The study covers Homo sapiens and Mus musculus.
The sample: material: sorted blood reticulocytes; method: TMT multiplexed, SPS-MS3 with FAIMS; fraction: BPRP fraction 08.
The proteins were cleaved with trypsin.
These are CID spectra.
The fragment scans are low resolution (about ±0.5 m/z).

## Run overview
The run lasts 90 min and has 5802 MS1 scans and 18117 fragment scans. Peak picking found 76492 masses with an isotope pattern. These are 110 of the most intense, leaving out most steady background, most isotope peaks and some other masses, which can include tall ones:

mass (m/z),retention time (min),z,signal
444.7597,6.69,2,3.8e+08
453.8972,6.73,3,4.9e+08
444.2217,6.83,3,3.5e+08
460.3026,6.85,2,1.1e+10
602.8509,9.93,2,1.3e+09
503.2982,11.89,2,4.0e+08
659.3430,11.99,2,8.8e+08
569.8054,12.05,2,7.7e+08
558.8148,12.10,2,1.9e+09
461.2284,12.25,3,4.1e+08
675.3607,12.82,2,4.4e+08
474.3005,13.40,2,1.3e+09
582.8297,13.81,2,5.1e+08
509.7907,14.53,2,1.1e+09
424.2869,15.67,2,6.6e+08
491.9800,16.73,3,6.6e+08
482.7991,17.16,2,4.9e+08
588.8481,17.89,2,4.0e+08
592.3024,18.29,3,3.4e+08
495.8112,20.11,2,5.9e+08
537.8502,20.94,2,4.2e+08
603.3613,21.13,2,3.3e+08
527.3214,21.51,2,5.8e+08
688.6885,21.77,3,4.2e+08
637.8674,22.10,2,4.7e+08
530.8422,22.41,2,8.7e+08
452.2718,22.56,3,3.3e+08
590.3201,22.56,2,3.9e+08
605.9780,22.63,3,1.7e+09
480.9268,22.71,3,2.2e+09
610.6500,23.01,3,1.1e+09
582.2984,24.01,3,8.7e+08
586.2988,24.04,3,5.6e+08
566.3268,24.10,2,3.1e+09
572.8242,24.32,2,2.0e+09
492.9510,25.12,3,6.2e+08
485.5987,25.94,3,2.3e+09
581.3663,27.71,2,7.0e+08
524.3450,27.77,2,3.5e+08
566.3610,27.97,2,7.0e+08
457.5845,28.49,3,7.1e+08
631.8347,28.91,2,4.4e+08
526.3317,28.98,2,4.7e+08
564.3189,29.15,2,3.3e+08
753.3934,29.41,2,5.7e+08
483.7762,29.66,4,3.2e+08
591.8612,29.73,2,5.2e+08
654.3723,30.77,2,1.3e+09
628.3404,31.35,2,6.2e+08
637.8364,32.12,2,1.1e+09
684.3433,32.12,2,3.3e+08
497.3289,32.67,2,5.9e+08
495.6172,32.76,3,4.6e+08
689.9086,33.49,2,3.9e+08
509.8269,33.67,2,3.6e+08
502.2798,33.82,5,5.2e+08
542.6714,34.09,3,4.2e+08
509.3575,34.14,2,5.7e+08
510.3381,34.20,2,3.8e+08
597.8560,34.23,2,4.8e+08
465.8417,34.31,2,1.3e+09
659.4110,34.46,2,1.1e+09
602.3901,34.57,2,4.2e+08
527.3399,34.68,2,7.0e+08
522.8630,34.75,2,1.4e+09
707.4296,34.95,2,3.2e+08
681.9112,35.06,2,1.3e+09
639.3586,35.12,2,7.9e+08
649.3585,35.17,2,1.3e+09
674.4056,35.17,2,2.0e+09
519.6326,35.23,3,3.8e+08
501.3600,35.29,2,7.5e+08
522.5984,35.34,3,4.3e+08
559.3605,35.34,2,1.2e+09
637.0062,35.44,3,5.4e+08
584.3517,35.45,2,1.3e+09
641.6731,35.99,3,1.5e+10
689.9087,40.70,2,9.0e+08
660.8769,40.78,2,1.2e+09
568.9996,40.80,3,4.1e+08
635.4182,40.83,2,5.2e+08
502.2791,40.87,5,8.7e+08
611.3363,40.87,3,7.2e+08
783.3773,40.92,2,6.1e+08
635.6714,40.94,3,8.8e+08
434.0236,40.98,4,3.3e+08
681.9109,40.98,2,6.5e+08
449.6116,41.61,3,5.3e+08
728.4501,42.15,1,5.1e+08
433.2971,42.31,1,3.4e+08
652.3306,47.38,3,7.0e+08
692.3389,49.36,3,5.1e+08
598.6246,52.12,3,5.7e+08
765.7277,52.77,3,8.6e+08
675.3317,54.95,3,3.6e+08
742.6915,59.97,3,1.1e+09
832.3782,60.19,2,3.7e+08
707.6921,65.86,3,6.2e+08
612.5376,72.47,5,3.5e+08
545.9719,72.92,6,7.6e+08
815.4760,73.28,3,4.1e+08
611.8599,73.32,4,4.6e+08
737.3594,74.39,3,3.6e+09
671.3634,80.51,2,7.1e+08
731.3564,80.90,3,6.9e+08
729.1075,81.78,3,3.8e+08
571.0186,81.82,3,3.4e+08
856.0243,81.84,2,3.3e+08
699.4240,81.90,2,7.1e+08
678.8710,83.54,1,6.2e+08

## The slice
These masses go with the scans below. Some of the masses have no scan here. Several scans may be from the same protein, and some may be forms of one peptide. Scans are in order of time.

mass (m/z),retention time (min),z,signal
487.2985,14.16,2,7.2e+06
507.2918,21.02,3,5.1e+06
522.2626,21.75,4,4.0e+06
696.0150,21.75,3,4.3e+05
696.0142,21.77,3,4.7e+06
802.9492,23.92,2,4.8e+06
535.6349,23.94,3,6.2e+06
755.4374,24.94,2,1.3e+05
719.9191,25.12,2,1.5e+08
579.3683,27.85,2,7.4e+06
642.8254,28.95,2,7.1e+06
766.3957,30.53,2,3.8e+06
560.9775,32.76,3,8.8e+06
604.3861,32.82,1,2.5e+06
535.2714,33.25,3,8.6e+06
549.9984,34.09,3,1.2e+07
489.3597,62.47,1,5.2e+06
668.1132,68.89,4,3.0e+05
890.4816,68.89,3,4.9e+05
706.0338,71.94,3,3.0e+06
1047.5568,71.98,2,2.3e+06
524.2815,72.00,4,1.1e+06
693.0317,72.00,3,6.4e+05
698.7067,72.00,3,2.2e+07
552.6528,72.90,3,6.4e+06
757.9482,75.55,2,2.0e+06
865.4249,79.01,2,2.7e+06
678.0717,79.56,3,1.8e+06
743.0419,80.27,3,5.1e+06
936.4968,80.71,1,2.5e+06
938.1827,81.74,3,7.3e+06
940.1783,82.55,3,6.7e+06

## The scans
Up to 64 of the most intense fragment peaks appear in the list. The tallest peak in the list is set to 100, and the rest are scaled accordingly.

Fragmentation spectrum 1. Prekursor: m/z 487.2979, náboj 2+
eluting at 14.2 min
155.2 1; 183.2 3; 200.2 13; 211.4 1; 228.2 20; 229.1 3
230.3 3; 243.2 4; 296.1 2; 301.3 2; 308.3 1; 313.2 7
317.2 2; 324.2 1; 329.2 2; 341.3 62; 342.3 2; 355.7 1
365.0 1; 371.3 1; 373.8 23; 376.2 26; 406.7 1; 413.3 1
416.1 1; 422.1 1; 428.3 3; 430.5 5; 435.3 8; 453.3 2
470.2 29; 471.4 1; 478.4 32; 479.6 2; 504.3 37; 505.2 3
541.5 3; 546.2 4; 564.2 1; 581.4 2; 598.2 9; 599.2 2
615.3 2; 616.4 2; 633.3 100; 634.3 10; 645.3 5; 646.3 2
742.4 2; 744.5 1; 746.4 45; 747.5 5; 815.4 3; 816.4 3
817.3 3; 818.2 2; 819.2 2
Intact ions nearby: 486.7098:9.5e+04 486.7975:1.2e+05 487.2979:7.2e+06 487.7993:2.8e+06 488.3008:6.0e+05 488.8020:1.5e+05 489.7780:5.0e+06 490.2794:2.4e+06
Annotated peaks: 376.2 (y1), 504.3 (y3), 633.3 (y4), 746.4 (y5), 373.8 (y5++), 228.2 (b2), 341.3 (b3), 470.2 (b4), 598.2 (b6), 615.3 (y4-H2O), 200.2 (a2), 313.2 (a3), 478.4 (p-H2O++), 471.4 (b4 M+1), 505.2 (y3 M+1), 599.2 (b6 M+1), 634.3 (y4 M+1), 747.5 (y5 M+1)
Putative IDs:
#1 NLLEAGK(tmt) | 50%
#2 NILEAGK(tmt) | 50%

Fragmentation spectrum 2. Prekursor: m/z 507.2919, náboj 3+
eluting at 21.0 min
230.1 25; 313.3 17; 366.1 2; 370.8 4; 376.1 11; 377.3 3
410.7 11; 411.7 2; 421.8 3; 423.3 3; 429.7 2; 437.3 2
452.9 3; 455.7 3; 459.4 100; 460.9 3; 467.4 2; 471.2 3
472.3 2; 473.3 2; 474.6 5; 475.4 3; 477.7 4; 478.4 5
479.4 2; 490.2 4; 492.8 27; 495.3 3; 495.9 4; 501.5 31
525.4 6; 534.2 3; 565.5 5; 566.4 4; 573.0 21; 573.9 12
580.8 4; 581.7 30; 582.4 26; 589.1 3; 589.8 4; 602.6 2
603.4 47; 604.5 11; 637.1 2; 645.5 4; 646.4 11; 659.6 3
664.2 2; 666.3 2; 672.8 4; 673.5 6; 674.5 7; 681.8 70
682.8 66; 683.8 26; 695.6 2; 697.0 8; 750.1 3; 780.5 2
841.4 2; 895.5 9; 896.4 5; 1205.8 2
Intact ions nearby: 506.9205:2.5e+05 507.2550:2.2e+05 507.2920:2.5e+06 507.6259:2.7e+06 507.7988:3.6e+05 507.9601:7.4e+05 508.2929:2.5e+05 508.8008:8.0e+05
Annotated peaks: 376.1 (y1), 490.2 (y2), 603.4 (y3), 370.8 (y4++), 525.4 (y7++), 471.2 (b2), 780.5 (b5), 459.4 (b6++), 573.0 (b8++), 501.5 (p-H2O+++), 604.5 (y3 M+1)
Putative IDs:
#1 (tmt)-LQTHADLNK(tmt) and a sodium ion in place of a proton (+21.982 Da), position not fixed by the fragments | 90%

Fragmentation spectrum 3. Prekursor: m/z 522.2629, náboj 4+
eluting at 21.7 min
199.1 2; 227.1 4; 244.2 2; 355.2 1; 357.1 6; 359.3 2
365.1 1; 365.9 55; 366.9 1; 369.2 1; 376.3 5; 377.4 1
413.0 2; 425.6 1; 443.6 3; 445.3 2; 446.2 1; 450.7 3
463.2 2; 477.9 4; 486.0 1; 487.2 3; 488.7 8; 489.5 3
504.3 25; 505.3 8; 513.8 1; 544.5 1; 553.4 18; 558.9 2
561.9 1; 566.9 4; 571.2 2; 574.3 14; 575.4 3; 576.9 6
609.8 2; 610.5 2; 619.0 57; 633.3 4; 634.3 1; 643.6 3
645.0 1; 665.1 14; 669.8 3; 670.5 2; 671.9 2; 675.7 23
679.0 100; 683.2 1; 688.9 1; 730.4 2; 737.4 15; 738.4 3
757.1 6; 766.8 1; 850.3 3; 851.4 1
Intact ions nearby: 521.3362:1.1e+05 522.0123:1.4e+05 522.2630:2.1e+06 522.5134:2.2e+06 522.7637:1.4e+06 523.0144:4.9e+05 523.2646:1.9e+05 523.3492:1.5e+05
Annotated peaks: 376.3 (y1), 504.3 (y2), 633.3 (y3), 365.9 (y4++), 477.9 (y6++), 553.4 (y7++), 619.0 (y8++), 675.7 (y9++), 574.3 (b3), 737.4 (b4), 566.9 (b7++), 679.0 (b9++), 669.8 (b9-H2O++), 377.4 (y1 M+1), 505.3 (y2 M+1), 575.4 (b3 M+1), 634.3 (y3 M+1), 738.4 (b4 M+1)
Putative IDs:
#1 (tmt)-ESQYLMESHPEQK(tmt) + a sodium ion in place of a proton (+21.982 Da) (site open) | 90%

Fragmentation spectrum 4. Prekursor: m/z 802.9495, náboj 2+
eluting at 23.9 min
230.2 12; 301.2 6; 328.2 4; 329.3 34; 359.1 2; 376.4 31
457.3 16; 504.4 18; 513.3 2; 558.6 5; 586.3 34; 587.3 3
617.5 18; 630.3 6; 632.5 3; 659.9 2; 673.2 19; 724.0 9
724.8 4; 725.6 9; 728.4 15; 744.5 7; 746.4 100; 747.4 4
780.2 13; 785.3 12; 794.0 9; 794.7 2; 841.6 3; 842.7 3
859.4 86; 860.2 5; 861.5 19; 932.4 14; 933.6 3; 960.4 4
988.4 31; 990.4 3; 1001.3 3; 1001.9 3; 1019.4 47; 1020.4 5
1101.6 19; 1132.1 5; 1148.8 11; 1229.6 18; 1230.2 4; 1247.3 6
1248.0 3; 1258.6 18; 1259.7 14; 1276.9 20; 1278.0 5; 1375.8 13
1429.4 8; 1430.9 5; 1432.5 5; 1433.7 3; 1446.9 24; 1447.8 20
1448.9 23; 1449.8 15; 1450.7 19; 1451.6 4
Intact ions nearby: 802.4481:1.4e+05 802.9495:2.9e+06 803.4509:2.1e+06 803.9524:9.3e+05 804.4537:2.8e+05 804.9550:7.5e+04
Annotated peaks: 376.4 (y1), 504.4 (y2), 617.5 (y3), 746.4 (y4), 861.5 (y5), 932.4 (y6), 1019.4 (y7), 1148.8 (y8), 1276.9 (y9), 329.3 (b1), 457.3 (b2), 586.3 (b3), 673.2 (b4), 744.5 (b5), 859.4 (b6), 988.4 (b7), 1101.6 (b8), 1229.6 (b9), 359.1 (y1-NH3), 728.4 (y4-H2O), 1258.6 (y9-H2O), 841.6 (b6-H2O), 301.2 (a1), 960.4 (a7), 794.0 (p-H2O++), 587.3 (b3 M+1), 747.4 (y4 M+1), 860.2 (b6 M+1), 933.6 (y6 M+1), 1020.4 (y7 M+1), 1259.7 (y9-H2O M+1), 1278.0 (y9 M+1)
Putative IDs:
#1 (tmt)-VQESADELQK(tmt) | 99%

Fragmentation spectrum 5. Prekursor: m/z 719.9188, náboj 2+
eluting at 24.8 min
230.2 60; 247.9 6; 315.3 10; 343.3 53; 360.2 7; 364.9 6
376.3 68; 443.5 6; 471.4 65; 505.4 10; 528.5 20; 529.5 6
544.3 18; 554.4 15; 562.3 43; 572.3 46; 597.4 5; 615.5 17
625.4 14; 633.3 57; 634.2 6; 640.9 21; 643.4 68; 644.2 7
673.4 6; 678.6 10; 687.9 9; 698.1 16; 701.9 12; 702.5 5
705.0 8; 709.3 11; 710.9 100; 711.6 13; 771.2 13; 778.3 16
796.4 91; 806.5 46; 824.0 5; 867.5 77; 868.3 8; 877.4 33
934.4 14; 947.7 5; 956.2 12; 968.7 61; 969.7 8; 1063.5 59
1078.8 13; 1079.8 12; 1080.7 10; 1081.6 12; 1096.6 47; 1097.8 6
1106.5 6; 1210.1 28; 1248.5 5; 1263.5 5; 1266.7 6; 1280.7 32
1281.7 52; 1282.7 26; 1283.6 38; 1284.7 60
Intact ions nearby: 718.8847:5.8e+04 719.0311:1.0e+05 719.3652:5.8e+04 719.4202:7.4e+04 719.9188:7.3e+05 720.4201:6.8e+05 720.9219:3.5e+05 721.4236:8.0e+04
Annotated peaks: 376.3 (y1), 505.4 (y2), 562.3 (y3), 633.3 (y4), 796.4 (y5), 867.5 (y6), 968.7 (y7), 1096.6 (y8), 343.3 (b1), 471.4 (b2), 572.3 (b3), 643.4 (b4), 806.5 (b5), 877.4 (b6), 1063.5 (b8), 554.4 (b3-H2O), 625.4 (b4-H2O), 315.3 (a1), 544.3 (a3 or y3-H2O), 615.5 (y4-H2O or a4), 710.9 (p-H2O++), 634.2 (y4 M+1), 868.3 (y6 M+1), 969.7 (y7 M+1), 1097.8 (y8 M+1)
Putative IDs:
#1 (tmt)-LQTAYAGEK(tmt) | 99%

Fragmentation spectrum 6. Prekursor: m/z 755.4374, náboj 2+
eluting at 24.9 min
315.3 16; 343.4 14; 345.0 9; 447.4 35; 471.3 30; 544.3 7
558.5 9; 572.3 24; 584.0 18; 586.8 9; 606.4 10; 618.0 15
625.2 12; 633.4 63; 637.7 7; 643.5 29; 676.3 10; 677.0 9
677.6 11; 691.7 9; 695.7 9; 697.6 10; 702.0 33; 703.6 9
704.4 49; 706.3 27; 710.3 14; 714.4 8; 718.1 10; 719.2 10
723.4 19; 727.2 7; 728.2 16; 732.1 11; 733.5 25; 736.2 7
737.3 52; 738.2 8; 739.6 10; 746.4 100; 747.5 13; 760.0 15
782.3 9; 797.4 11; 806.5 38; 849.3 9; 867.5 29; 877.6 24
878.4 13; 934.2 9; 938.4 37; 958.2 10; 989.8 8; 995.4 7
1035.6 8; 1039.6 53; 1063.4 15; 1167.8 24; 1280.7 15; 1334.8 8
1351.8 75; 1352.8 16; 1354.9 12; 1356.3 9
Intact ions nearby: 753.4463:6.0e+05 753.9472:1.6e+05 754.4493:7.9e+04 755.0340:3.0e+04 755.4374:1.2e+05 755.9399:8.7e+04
Against scan 5, this peptide measures about 71.04 Da heavier. The peaks in common include scan 5's b1, b2, b3, b4, b5 and b6. Shifted by that mass: that scan's y1 to 447.4 (y2 here), y3 to 633.4 (y4 here), y4 to 704.4 (y5 here), y5 to 867.5 (y6 here), y6 to 938.4 (y7 here).
Annotated peaks: 447.4 (y2), 633.4 (y4), 704.4 (y5), 867.5 (y6), 938.4 (y7), 1039.6 (y8), 1167.8 (y9), 343.4 (b1), 471.3 (b2), 572.3 (b3), 643.5 (b4), 806.5 (b5), 877.6 (b6), 558.5 (y3-H2O), 315.3 (a1), 544.3 (a3), 1035.6 (a8), 746.4 (p-H2O++), 878.4 (b6 M+1)
Putative IDs:
#1 (tmt)-LQTAYAGEK(tmt)A | 99%

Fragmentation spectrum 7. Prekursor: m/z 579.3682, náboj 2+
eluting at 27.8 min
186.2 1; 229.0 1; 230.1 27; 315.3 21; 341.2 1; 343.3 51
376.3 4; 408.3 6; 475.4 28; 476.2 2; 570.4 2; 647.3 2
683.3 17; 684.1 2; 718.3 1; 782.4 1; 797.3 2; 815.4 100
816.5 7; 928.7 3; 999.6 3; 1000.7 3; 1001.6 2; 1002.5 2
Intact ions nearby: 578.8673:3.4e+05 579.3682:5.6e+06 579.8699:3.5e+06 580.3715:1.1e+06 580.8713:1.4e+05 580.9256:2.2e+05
Annotated peaks: 376.3 (y1), 475.4 (y2), 815.4 (y6), 408.3 (y6++), 343.3 (b1), 683.3 (b5), 782.4 (b6), 797.3 (y6-H2O), 315.3 (a1), 476.2 (y2 M+1), 684.1 (b5 M+1), 816.5 (y6 M+1)
Putative IDs:
#1 (tmt)-IPAGDVK(tmt) | 99%

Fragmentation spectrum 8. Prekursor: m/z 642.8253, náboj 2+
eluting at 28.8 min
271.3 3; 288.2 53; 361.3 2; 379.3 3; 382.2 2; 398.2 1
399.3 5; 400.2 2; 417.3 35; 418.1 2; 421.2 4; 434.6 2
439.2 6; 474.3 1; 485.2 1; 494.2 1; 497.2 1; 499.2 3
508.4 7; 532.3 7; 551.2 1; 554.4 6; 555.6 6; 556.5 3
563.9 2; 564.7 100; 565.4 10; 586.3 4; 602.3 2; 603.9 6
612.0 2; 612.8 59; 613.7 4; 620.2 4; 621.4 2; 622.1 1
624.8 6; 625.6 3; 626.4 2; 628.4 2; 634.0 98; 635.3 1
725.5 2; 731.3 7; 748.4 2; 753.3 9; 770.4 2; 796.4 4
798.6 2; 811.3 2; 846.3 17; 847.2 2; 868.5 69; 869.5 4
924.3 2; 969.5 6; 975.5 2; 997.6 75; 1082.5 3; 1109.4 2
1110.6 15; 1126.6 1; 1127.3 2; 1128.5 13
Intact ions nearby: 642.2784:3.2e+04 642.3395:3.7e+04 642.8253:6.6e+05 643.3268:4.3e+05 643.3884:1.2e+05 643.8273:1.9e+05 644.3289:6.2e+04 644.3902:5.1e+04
Annotated peaks: 288.2 (y2), 417.3 (y3), 532.3 (y4), 361.3 (b1), 602.3 (b3), 753.3 (b4), 868.5 (b5), 997.6 (b6), 1110.6 (b7), 271.3 (y2-NH3), 399.3 (y3-H2O), 969.5 (a6), 1082.5 (a7), 634.0 (p-H2O++), 418.1 (y3 M+1), 869.5 (b5 M+1)
Putative IDs:
#1 (tmt)-MLQEDELR plus a sodium ion in place of a proton (+21.982 Da), site not determined | 90%

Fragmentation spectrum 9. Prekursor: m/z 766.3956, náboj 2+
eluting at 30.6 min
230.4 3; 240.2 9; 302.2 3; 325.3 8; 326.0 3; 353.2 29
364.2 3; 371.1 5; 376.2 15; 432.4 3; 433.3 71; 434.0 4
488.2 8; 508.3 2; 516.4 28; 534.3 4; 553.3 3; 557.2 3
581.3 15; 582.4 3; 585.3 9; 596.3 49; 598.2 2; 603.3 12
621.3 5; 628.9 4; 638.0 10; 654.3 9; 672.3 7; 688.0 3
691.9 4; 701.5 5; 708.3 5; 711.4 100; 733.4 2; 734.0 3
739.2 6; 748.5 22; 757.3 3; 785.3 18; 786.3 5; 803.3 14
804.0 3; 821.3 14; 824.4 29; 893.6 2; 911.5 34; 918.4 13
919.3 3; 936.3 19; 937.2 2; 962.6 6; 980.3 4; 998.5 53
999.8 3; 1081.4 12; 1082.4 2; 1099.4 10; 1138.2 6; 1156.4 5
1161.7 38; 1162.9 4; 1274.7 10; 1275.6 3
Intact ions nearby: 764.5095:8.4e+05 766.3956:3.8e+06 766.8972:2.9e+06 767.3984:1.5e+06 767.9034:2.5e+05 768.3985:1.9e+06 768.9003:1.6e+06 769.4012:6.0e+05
Annotated peaks: 376.2 (y1), 433.3 (y2), 596.3 (y3), 711.4 (y4), 824.4 (y5), 911.5 (y6), 998.5 (y7), 1161.7 (y8), 581.3 (y8++), 1274.7 (y9), 638.0 (y9++), 371.1 (b3), 534.3 (b4), 621.3 (b5), 708.3 (b6), 821.3 (b7), 936.3 (b8), 1099.4 (b9), 1156.4 (b10), 893.6 (y6-H2O), 240.2 (b2-H2O), 353.2 (b3-H2O), 516.4 (b4-H2O), 603.3 (b5-H2O), 918.4 (b8-H2O), 1081.4 (b9-H2O), 757.3 (p-H2O++), 937.2 (b8 M+1), 1275.6 (y9 M+1)
Putative IDs:
#1 EQIYSSLDYGK(tmt) | 99%

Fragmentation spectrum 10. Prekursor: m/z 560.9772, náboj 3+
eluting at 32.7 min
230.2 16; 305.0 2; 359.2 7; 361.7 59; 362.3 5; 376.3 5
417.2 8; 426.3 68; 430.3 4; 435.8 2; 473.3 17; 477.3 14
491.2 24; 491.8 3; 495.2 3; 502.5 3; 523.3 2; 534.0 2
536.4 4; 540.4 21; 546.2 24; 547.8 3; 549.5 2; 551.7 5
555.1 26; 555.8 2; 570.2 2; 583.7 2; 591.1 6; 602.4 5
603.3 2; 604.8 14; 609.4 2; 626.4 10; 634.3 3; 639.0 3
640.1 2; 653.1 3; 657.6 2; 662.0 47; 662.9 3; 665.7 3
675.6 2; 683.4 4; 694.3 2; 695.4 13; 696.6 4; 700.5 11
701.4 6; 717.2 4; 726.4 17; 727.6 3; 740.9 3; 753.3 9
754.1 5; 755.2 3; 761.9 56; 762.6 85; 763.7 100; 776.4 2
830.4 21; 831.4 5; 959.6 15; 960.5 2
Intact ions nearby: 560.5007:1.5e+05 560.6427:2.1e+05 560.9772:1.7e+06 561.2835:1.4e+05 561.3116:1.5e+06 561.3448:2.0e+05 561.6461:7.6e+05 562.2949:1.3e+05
Annotated peaks: none
Putative IDs: unknown

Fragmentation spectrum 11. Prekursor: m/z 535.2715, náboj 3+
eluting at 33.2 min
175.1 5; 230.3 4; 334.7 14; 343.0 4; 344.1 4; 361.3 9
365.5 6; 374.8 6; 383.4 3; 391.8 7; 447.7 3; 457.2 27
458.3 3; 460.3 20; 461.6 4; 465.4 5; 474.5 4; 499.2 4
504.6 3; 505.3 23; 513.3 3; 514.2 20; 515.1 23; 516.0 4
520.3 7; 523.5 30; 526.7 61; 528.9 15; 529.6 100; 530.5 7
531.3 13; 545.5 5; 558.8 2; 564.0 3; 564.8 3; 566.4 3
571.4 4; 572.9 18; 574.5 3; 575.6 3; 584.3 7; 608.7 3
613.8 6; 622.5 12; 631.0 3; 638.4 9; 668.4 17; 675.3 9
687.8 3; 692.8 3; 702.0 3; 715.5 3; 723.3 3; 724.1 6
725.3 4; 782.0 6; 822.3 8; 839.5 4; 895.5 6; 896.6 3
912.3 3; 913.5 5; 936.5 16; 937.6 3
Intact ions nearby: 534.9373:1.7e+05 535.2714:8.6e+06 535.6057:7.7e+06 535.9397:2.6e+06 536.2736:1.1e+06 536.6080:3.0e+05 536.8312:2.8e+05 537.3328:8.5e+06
Annotated peaks: 175.1 (y1), 361.3 (y2), 460.3 (y3), 531.3 (y4), 668.4 (y5), 334.7 (y5++), 391.8 (y6++), 465.4 (y7++), 638.4 (y10++), 515.1 (b3), 675.3 (b4), 822.3 (b5), 936.5 (b6), 572.9 (b8++), 622.5 (b9++), 715.5 (b10++), 514.2 (y4-NH3), 529.6 (p-H2O+++), 516.0 (b3 M+1), 937.6 (b6 M+1)
Putative IDs:
#1 (tmt)-VGEC(cam)FNHAVWR | 99%

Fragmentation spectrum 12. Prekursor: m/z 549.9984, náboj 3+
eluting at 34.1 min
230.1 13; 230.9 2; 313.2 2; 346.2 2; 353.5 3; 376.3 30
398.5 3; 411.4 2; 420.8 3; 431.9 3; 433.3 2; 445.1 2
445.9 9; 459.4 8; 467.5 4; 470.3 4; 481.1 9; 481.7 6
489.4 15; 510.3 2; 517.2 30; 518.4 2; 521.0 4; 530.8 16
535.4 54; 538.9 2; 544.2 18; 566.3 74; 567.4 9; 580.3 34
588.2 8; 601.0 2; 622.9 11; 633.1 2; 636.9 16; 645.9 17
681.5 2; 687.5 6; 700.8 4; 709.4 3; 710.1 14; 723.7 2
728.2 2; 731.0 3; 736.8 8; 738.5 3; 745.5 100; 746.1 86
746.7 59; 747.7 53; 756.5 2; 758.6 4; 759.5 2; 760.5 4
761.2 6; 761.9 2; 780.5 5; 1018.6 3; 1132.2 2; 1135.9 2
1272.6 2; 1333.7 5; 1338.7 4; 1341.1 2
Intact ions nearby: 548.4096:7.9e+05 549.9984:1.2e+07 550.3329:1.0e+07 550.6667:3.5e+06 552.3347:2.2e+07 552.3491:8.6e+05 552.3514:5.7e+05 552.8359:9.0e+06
Annotated peaks: none
Putative IDs: no peptide assigned

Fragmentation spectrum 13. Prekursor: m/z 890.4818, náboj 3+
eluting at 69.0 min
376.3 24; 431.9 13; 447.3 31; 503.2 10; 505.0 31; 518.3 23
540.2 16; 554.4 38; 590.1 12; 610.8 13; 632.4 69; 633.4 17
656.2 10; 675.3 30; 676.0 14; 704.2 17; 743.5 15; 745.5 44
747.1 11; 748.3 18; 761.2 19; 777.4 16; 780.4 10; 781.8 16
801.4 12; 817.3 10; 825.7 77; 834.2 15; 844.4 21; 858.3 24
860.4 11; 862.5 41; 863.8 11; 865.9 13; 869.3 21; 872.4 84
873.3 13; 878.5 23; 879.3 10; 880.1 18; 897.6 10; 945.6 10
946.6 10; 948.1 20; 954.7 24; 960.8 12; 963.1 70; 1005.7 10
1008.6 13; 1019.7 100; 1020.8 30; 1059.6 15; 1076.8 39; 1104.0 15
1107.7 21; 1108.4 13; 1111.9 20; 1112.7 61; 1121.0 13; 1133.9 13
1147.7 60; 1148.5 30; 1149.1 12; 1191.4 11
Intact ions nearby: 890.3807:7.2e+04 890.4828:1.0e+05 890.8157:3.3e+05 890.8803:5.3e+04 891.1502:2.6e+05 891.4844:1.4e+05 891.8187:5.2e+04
Annotated peaks: 376.3 (y1), 447.3 (y2), 518.3 (y3), 632.4 (y4), 745.5 (y5), 945.6 (y15++), 780.4 (b5), 1008.6 (b7), 505.0 (b7++), 1107.7 (b8), 554.4 (b8++), 610.8 (b9++), 675.3 (b10++), 704.2 (b11++), 761.2 (b12++), 825.7 (b13++), 963.1 (b15++), 1019.7 (b16++), 1076.8 (b17++), 1147.7 (b19++), 633.4 (y4 M+1)
Putative IDs:
#1 (tmt)-LGEHNIDVLEGNEQFINAAK(tmt) | 99%

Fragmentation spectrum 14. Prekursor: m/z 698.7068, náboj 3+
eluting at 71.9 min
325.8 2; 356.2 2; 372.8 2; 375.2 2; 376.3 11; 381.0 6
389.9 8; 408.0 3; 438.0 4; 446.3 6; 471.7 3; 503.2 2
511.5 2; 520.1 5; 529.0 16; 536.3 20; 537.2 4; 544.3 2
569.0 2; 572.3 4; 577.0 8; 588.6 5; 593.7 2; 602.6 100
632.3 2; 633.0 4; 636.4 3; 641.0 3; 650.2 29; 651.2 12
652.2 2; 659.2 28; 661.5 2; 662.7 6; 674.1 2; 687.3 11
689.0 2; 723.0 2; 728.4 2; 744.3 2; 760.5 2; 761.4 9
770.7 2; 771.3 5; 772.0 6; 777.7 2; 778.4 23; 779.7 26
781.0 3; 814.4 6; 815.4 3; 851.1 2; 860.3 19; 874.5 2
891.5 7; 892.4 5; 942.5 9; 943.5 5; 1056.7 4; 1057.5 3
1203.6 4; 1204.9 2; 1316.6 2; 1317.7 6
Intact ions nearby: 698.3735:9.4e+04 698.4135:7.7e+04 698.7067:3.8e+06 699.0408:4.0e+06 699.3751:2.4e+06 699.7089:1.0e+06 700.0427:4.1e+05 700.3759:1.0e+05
Annotated peaks: 376.3 (y1), 536.3 (y2), 650.2 (y3), 778.4 (y4), 389.9 (y4++), 891.5 (y5), 446.3 (y5++), 577.0 (y7++), 641.0 (y8++), 572.3 (b3), 814.4 (b5), 942.5 (b6), 471.7 (b6++), 529.0 (b7++), 1203.6 (b8), 602.6 (b8++), 1316.6 (b9), 659.2 (b9++), 723.0 (b10++), 779.7 (b11++), 860.3 (b12++), 761.4 (y4-NH3), 874.5 (y5-NH3), 544.3 (a3), 537.2 (y2 M+1), 651.2 (y3 M+1), 815.4 (b5 M+1), 892.4 (y5 M+1), 943.5 (b6 M+1)
Putative IDs:
#1 (tmt)-DNLELQNFLQNC(cam)K(tmt) | 99%

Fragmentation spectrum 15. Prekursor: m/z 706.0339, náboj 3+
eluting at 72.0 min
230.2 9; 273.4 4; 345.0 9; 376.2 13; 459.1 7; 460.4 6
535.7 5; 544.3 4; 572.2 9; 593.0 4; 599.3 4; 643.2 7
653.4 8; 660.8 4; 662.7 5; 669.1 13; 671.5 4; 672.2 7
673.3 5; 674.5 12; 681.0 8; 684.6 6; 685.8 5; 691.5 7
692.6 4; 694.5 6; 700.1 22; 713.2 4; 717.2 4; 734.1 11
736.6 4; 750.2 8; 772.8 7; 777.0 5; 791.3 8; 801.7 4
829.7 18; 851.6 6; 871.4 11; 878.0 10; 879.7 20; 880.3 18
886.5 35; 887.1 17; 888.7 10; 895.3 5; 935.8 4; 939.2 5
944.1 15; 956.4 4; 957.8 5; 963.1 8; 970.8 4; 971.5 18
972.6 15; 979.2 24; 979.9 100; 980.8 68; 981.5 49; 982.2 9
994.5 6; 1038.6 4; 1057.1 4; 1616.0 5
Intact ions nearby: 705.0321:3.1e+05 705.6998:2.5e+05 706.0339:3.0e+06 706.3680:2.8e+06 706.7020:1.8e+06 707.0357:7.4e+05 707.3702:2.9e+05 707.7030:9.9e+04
Annotated peaks: none
Putative IDs: no peptide assigned

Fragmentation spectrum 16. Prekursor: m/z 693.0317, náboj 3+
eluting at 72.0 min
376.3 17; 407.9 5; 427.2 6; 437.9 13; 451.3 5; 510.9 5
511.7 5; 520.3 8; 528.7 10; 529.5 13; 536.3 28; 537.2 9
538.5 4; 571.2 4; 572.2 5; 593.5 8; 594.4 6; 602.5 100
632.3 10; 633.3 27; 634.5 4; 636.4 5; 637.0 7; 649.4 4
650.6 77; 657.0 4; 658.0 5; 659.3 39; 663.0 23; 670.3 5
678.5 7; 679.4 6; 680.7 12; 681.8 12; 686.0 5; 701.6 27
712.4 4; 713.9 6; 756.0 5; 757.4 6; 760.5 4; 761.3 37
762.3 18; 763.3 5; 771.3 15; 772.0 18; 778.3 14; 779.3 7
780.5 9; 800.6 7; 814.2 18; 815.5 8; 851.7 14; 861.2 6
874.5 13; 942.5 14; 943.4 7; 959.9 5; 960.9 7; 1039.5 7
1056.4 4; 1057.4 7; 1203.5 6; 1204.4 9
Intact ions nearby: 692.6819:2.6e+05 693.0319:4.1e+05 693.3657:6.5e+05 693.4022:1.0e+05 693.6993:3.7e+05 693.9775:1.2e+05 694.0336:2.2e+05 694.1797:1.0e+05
Against scan 14, the neutral mass is about 17.03 Da lighter. Shared peaks include scan 14's b5, b6, b7++, b8++, b9++, y1, y2 and y3. Moved by the same mass, divided by the ion's charge: scan 14's b11++ to 771.3, b12++ to 851.7, y4 to 761.3, y5 to 874.5, y5++ to 437.9.
Annotated peaks: 376.3 (y1), 536.3 (y2), 650.6 (y3), 761.3 (y4), 874.5 (y5), 437.9 (y5++), 572.2 (b3), 701.6 (b4), 814.2 (b5), 942.5 (b6), 528.7 (b7++), 602.5 (b8++), 659.3 (b9++), 771.3 (b11++), 851.7 (b12++), 633.3 (y3-NH3), 593.5 (b8-H2O++), 632.3 (y8++ or y3-H2O), 537.2 (y2 M+1), 634.5 (y3-NH3 M+1), 762.3 (y4 M+1), 943.4 (b6 M+1)
Putative IDs:
#1 (tmt)-DNLELQNFLQ(-nh3)NC(cam)K(tmt) | 55%
#2 (tmt)-DNLELQNFLQN(-nh3)C(cam)K(tmt) | 10%

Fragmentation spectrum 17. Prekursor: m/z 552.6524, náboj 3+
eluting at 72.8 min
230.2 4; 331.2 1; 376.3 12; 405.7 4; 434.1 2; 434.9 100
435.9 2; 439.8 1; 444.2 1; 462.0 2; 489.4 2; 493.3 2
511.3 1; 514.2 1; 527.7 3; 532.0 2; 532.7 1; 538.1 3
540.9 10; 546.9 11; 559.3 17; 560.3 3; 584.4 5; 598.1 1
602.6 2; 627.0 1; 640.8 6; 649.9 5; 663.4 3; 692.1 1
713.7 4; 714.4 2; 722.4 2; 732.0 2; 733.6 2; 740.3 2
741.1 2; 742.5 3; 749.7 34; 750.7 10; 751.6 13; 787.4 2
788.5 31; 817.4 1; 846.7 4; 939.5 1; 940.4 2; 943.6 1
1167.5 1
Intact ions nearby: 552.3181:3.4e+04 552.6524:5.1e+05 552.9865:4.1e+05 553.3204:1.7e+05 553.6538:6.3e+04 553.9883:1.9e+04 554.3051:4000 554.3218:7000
Annotated peaks: 376.3 (y1), 489.4 (y2), 846.7 (y5), 663.4 (y9++), 559.3 (b3), 405.7 (b5++), 527.7 (b7++), 640.8 (b9++), 546.9 (p-H2O+++), 560.3 (b3 M+1)
Putative IDs:
#1 (tmt)-TLDNDIMLIK(tmt) + a sodium ion in place of a proton (+21.982 Da) (site open) | 90%

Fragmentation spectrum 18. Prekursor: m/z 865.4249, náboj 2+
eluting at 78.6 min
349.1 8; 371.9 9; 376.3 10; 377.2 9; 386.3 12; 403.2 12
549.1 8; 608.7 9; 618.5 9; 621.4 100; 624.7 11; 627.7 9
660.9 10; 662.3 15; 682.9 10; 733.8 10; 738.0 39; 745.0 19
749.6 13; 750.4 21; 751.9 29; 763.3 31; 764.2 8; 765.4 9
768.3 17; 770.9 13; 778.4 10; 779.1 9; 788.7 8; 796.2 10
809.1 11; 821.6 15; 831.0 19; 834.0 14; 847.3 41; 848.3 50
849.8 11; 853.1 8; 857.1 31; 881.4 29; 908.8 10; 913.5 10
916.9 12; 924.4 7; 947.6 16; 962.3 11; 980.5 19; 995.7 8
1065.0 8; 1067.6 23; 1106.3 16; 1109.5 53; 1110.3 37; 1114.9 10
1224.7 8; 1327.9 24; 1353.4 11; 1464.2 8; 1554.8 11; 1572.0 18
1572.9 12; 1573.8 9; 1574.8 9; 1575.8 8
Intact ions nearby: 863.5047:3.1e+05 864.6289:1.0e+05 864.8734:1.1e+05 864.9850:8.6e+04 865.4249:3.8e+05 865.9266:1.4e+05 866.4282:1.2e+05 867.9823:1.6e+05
Annotated peaks: 403.2 (y3), 962.3 (y8), 1109.5 (y9), 1224.7 (y10), 1353.4 (y11), 621.4 (b3), 768.3 (b4), 881.4 (b5), 980.5 (b6), 1067.6 (b7), 386.3 (y3-NH3), 349.1 (a1), 750.4 (y6 or b4-H2O), 1110.3 (y9 M+1)
Putative IDs:
#1 (tmt)-FEDFLVSMENNR | 99%

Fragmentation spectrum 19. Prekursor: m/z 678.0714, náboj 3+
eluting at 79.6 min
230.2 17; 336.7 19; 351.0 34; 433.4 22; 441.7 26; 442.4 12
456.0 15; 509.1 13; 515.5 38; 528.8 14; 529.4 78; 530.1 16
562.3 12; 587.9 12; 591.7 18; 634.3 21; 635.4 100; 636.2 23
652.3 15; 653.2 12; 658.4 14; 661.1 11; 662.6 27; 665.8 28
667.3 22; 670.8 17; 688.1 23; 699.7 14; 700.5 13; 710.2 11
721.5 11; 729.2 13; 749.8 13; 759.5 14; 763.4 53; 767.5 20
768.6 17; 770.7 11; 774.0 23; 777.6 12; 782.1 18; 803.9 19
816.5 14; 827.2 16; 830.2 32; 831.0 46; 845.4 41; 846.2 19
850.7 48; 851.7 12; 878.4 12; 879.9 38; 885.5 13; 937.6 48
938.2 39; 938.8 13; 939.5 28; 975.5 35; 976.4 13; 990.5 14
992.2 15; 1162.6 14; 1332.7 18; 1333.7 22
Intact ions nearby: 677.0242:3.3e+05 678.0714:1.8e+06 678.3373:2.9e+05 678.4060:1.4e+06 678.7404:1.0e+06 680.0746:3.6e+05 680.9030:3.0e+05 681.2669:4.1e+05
Annotated peaks: 634.3 (y5), 763.4 (y6), 878.4 (y7), 975.5 (y8), 562.3 (y9++), 1332.7 (y11), 667.3 (y11++), 845.4 (y12++), 351.0 (b2++), 456.0 (b4++), 529.4 (b5++), 635.4 (b7++), 830.2 (b10++), 879.9 (b11++), 976.4 (y8 M+1)
Putative IDs:
#1 (tmt)-LK(tmt)PLFPDEFNVVR | 99%

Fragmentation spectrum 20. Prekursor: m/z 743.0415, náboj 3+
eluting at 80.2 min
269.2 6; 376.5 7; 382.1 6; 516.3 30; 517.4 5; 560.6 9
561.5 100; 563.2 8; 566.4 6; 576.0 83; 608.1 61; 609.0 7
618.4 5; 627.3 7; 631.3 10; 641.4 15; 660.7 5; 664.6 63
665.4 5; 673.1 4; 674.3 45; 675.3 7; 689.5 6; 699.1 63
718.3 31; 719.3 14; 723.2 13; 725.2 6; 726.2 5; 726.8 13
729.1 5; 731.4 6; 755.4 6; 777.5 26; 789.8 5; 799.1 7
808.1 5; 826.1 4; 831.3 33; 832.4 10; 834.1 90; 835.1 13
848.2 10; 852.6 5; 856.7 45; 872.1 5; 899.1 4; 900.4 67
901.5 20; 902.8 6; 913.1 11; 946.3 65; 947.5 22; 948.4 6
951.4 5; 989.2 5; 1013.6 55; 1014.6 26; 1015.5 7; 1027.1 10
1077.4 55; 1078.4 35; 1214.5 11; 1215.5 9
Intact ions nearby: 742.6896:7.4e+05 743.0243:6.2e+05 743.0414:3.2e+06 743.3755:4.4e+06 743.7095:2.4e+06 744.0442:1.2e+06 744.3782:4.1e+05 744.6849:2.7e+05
Annotated peaks: 516.3 (y4), 631.3 (y5), 718.3 (y6), 831.3 (y7), 946.3 (y8), 1077.4 (y9), 1214.5 (y10), 608.1 (y10++), 664.6 (y11++), 729.1 (y12++), 777.5 (y13++), 834.1 (y14++), 674.3 (b4), 900.4 (b6), 1013.6 (b7), 576.0 (b8++), 641.4 (b9++), 699.1 (b10++), 755.4 (b11++), 799.1 (b12++), 856.7 (b13++), 913.1 (b14++), 1027.1 (b16++), 789.8 (b12-H2O++), 517.4 (y4 M+1), 675.3 (b4 M+1), 719.3 (y6 M+1), 832.4 (y7 M+1), 901.5 (b6 M+1), 947.5 (y8 M+1), 1014.6 (b7 M+1), 1078.4 (y9 M+1), 1215.5 (y10 M+1)
Putative IDs:
#1 (tmt)-TDDIPELHMDLSDIVER | 99%

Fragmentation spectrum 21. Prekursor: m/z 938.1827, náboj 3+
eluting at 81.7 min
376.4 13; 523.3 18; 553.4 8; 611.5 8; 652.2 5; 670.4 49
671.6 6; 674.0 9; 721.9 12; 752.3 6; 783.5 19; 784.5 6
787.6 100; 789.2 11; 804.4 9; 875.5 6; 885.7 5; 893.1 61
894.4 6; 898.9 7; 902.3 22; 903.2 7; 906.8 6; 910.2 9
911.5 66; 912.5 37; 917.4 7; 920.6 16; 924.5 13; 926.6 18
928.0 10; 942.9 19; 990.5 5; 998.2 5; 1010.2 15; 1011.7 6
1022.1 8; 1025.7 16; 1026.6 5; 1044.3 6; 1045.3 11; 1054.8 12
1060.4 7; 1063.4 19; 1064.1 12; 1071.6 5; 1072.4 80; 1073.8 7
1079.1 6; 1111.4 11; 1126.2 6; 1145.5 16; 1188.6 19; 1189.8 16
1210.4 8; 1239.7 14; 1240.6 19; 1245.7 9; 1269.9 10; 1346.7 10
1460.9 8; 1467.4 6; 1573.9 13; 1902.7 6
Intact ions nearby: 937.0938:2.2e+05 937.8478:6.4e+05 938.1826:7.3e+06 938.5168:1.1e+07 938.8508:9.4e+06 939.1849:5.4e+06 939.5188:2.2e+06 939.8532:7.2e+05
Annotated peaks: 376.4 (y1), 523.3 (y2), 670.4 (y3), 783.5 (y4), 911.5 (y5), 1239.7 (y8), 553.4 (b3), 1025.7 (b8), 1188.6 (b9), 1245.7 (b10), 1346.7 (b11), 674.0 (b11++), 1460.9 (b12), 1573.9 (b13), 787.6 (b13++), 902.3 (b15++), 1072.4 (b18++), 1145.5 (b19++), 885.7 (y13-H2O++), 1022.1 (y16-H2O++), 721.9 (b12-H2O++), 893.1 (b15-H2O++), 1063.4 (b18-H2O++), 804.4 (y12-NH3++ or y12-H2O++), 912.5 (y5 M+1), 1026.6 (b8 M+1), 1189.8 (b9 M+1)
Putative IDs:
#1 (tmt)-LPLAQSADYGTNLQTVQLFM(ox)K(tmt) | 99%

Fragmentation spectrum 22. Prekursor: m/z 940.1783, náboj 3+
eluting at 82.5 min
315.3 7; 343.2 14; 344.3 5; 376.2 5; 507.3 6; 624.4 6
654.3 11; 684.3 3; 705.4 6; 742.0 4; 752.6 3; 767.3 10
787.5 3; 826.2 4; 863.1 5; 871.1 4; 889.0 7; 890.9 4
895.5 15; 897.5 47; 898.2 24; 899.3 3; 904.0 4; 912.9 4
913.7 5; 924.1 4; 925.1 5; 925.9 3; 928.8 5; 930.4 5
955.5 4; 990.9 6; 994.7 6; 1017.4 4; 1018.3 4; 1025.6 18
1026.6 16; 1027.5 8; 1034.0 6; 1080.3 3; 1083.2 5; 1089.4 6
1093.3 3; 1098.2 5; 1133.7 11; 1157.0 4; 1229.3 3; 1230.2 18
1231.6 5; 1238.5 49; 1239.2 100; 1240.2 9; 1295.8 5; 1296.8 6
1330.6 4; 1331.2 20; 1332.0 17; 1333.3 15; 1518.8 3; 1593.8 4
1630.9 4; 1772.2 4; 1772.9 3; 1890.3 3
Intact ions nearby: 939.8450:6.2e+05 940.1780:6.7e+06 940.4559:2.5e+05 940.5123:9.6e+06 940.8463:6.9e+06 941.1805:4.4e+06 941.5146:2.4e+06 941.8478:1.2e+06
Annotated peaks: none
Putative IDs: unknown

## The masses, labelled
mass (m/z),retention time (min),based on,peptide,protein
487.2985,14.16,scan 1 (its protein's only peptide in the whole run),NLLEAGK(tmt) (I or L uncertain),Rbm28 (or a close relative) (rests on one peptide)
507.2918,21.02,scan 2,"(tmt)-LQTHADLNK(tmt) plus a sodium ion in place of a proton (+21.982 Da), site not determined",Sptb
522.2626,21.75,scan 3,"(tmt)-ESQYLMESHPEQK(tmt) and a sodium ion in place of a proton (+21.982 Da), position not fixed by the fragments",Sptb
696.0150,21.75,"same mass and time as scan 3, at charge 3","(tmt)-ESQYLMESHPEQK(tmt) and a sodium ion in place of a proton (+21.982 Da), position not fixed by the fragments",Sptb
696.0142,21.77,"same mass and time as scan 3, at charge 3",(tmt)-ESQYLMESHPEQK(tmt) with a sodium ion in place of a proton (+21.982 Da) (unlocalised),Sptb
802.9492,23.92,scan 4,(tmt)-VQESADELQK(tmt),Arf5
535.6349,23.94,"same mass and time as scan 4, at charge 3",(tmt)-VQESADELQK(tmt),Arf5
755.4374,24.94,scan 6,(tmt)-LQTAYAGEK(tmt)A,Sptb
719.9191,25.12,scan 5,(tmt)-LQTAYAGEK(tmt),Sptb
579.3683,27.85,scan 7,(tmt)-IPAGDVK(tmt),Usp32
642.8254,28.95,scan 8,"(tmt)-MLQEDELR and a sodium ion in place of a proton (+21.982 Da), position not fixed by the fragments",Arf5
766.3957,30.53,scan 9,EQIYSSLDYGK(tmt),Sptb
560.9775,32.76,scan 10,not assigned,-
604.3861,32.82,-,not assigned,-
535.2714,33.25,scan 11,(tmt)-VGEC(cam)FNHAVWR,Sacm1l
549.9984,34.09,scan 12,not assigned,-
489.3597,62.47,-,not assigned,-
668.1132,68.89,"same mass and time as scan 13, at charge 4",(tmt)-LGEHNIDVLEGNEQFINAAK(tmt),"Trypsin (P00761) of Sus scrofa, a contaminant"
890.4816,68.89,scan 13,(tmt)-LGEHNIDVLEGNEQFINAAK(tmt),"Trypsin (P00761) of Sus scrofa, a contaminant"
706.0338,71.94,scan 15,not assigned,-
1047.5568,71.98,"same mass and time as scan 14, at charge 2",(tmt)-DNLELQNFLQNC(cam)K(tmt),Sptb
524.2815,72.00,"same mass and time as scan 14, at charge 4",(tmt)-DNLELQNFLQNC(cam)K(tmt),Sptb
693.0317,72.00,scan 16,(tmt)-DNLELQNFLQ(-nh3)NC(cam)K(tmt) (uncertain),"Sptb, if the peptide is right"
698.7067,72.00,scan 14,(tmt)-DNLELQNFLQNC(cam)K(tmt),Sptb
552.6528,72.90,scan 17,"(tmt)-TLDNDIMLIK(tmt), carrying a sodium ion in place of a proton (+21.982 Da) at an undetermined site","Trypsin (P00761) of Sus scrofa (or a close relative), a contaminant"
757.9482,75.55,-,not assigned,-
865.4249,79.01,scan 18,(tmt)-FEDFLVSMENNR,Sptb
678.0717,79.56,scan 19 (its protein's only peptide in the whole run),(tmt)-LK(tmt)PLFPDEFNVVR,Tnfaip2 (rests on one peptide)
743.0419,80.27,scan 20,(tmt)-TDDIPELHMDLSDIVER,Usp32
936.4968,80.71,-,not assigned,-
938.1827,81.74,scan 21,(tmt)-LPLAQSADYGTNLQTVQLFM(ox)K(tmt),Sptb
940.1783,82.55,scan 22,not assigned,-

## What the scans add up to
- Scans 2, 3, 5, 6, 9, 14, 18 and 21: 8 peptides of Spectrin beta chain, erythrocytic (Sptb, P15508). These scans cover residues 649-659, 1009-1021, 1202-1213, 1264-1276, 1377-1385, 1490-1510 and 1853-1862 of its 2128 residues. Scan 16 may belong here too.
- Scans 4 and 8: 2 peptides of ADP-ribosylation factor 5 (Arf5, P84084). These scans cover residues 100-117 of its 180 residues.
- Scans 7 and 20: 2 peptides of Ubiquitin carboxyl-terminal hydrolase 32 (Usp32, F8VPZ3). These scans cover residues 305-321 and 1337-1343 of its 1604 residues.
- Scans 13 and 17: 2 peptides of Trypsin (P00761, Sus scrofa), a common contaminant. These scans cover residues 58-77 and 88-97 of its 231 residues. 1 of the peptides could also come from a close relative.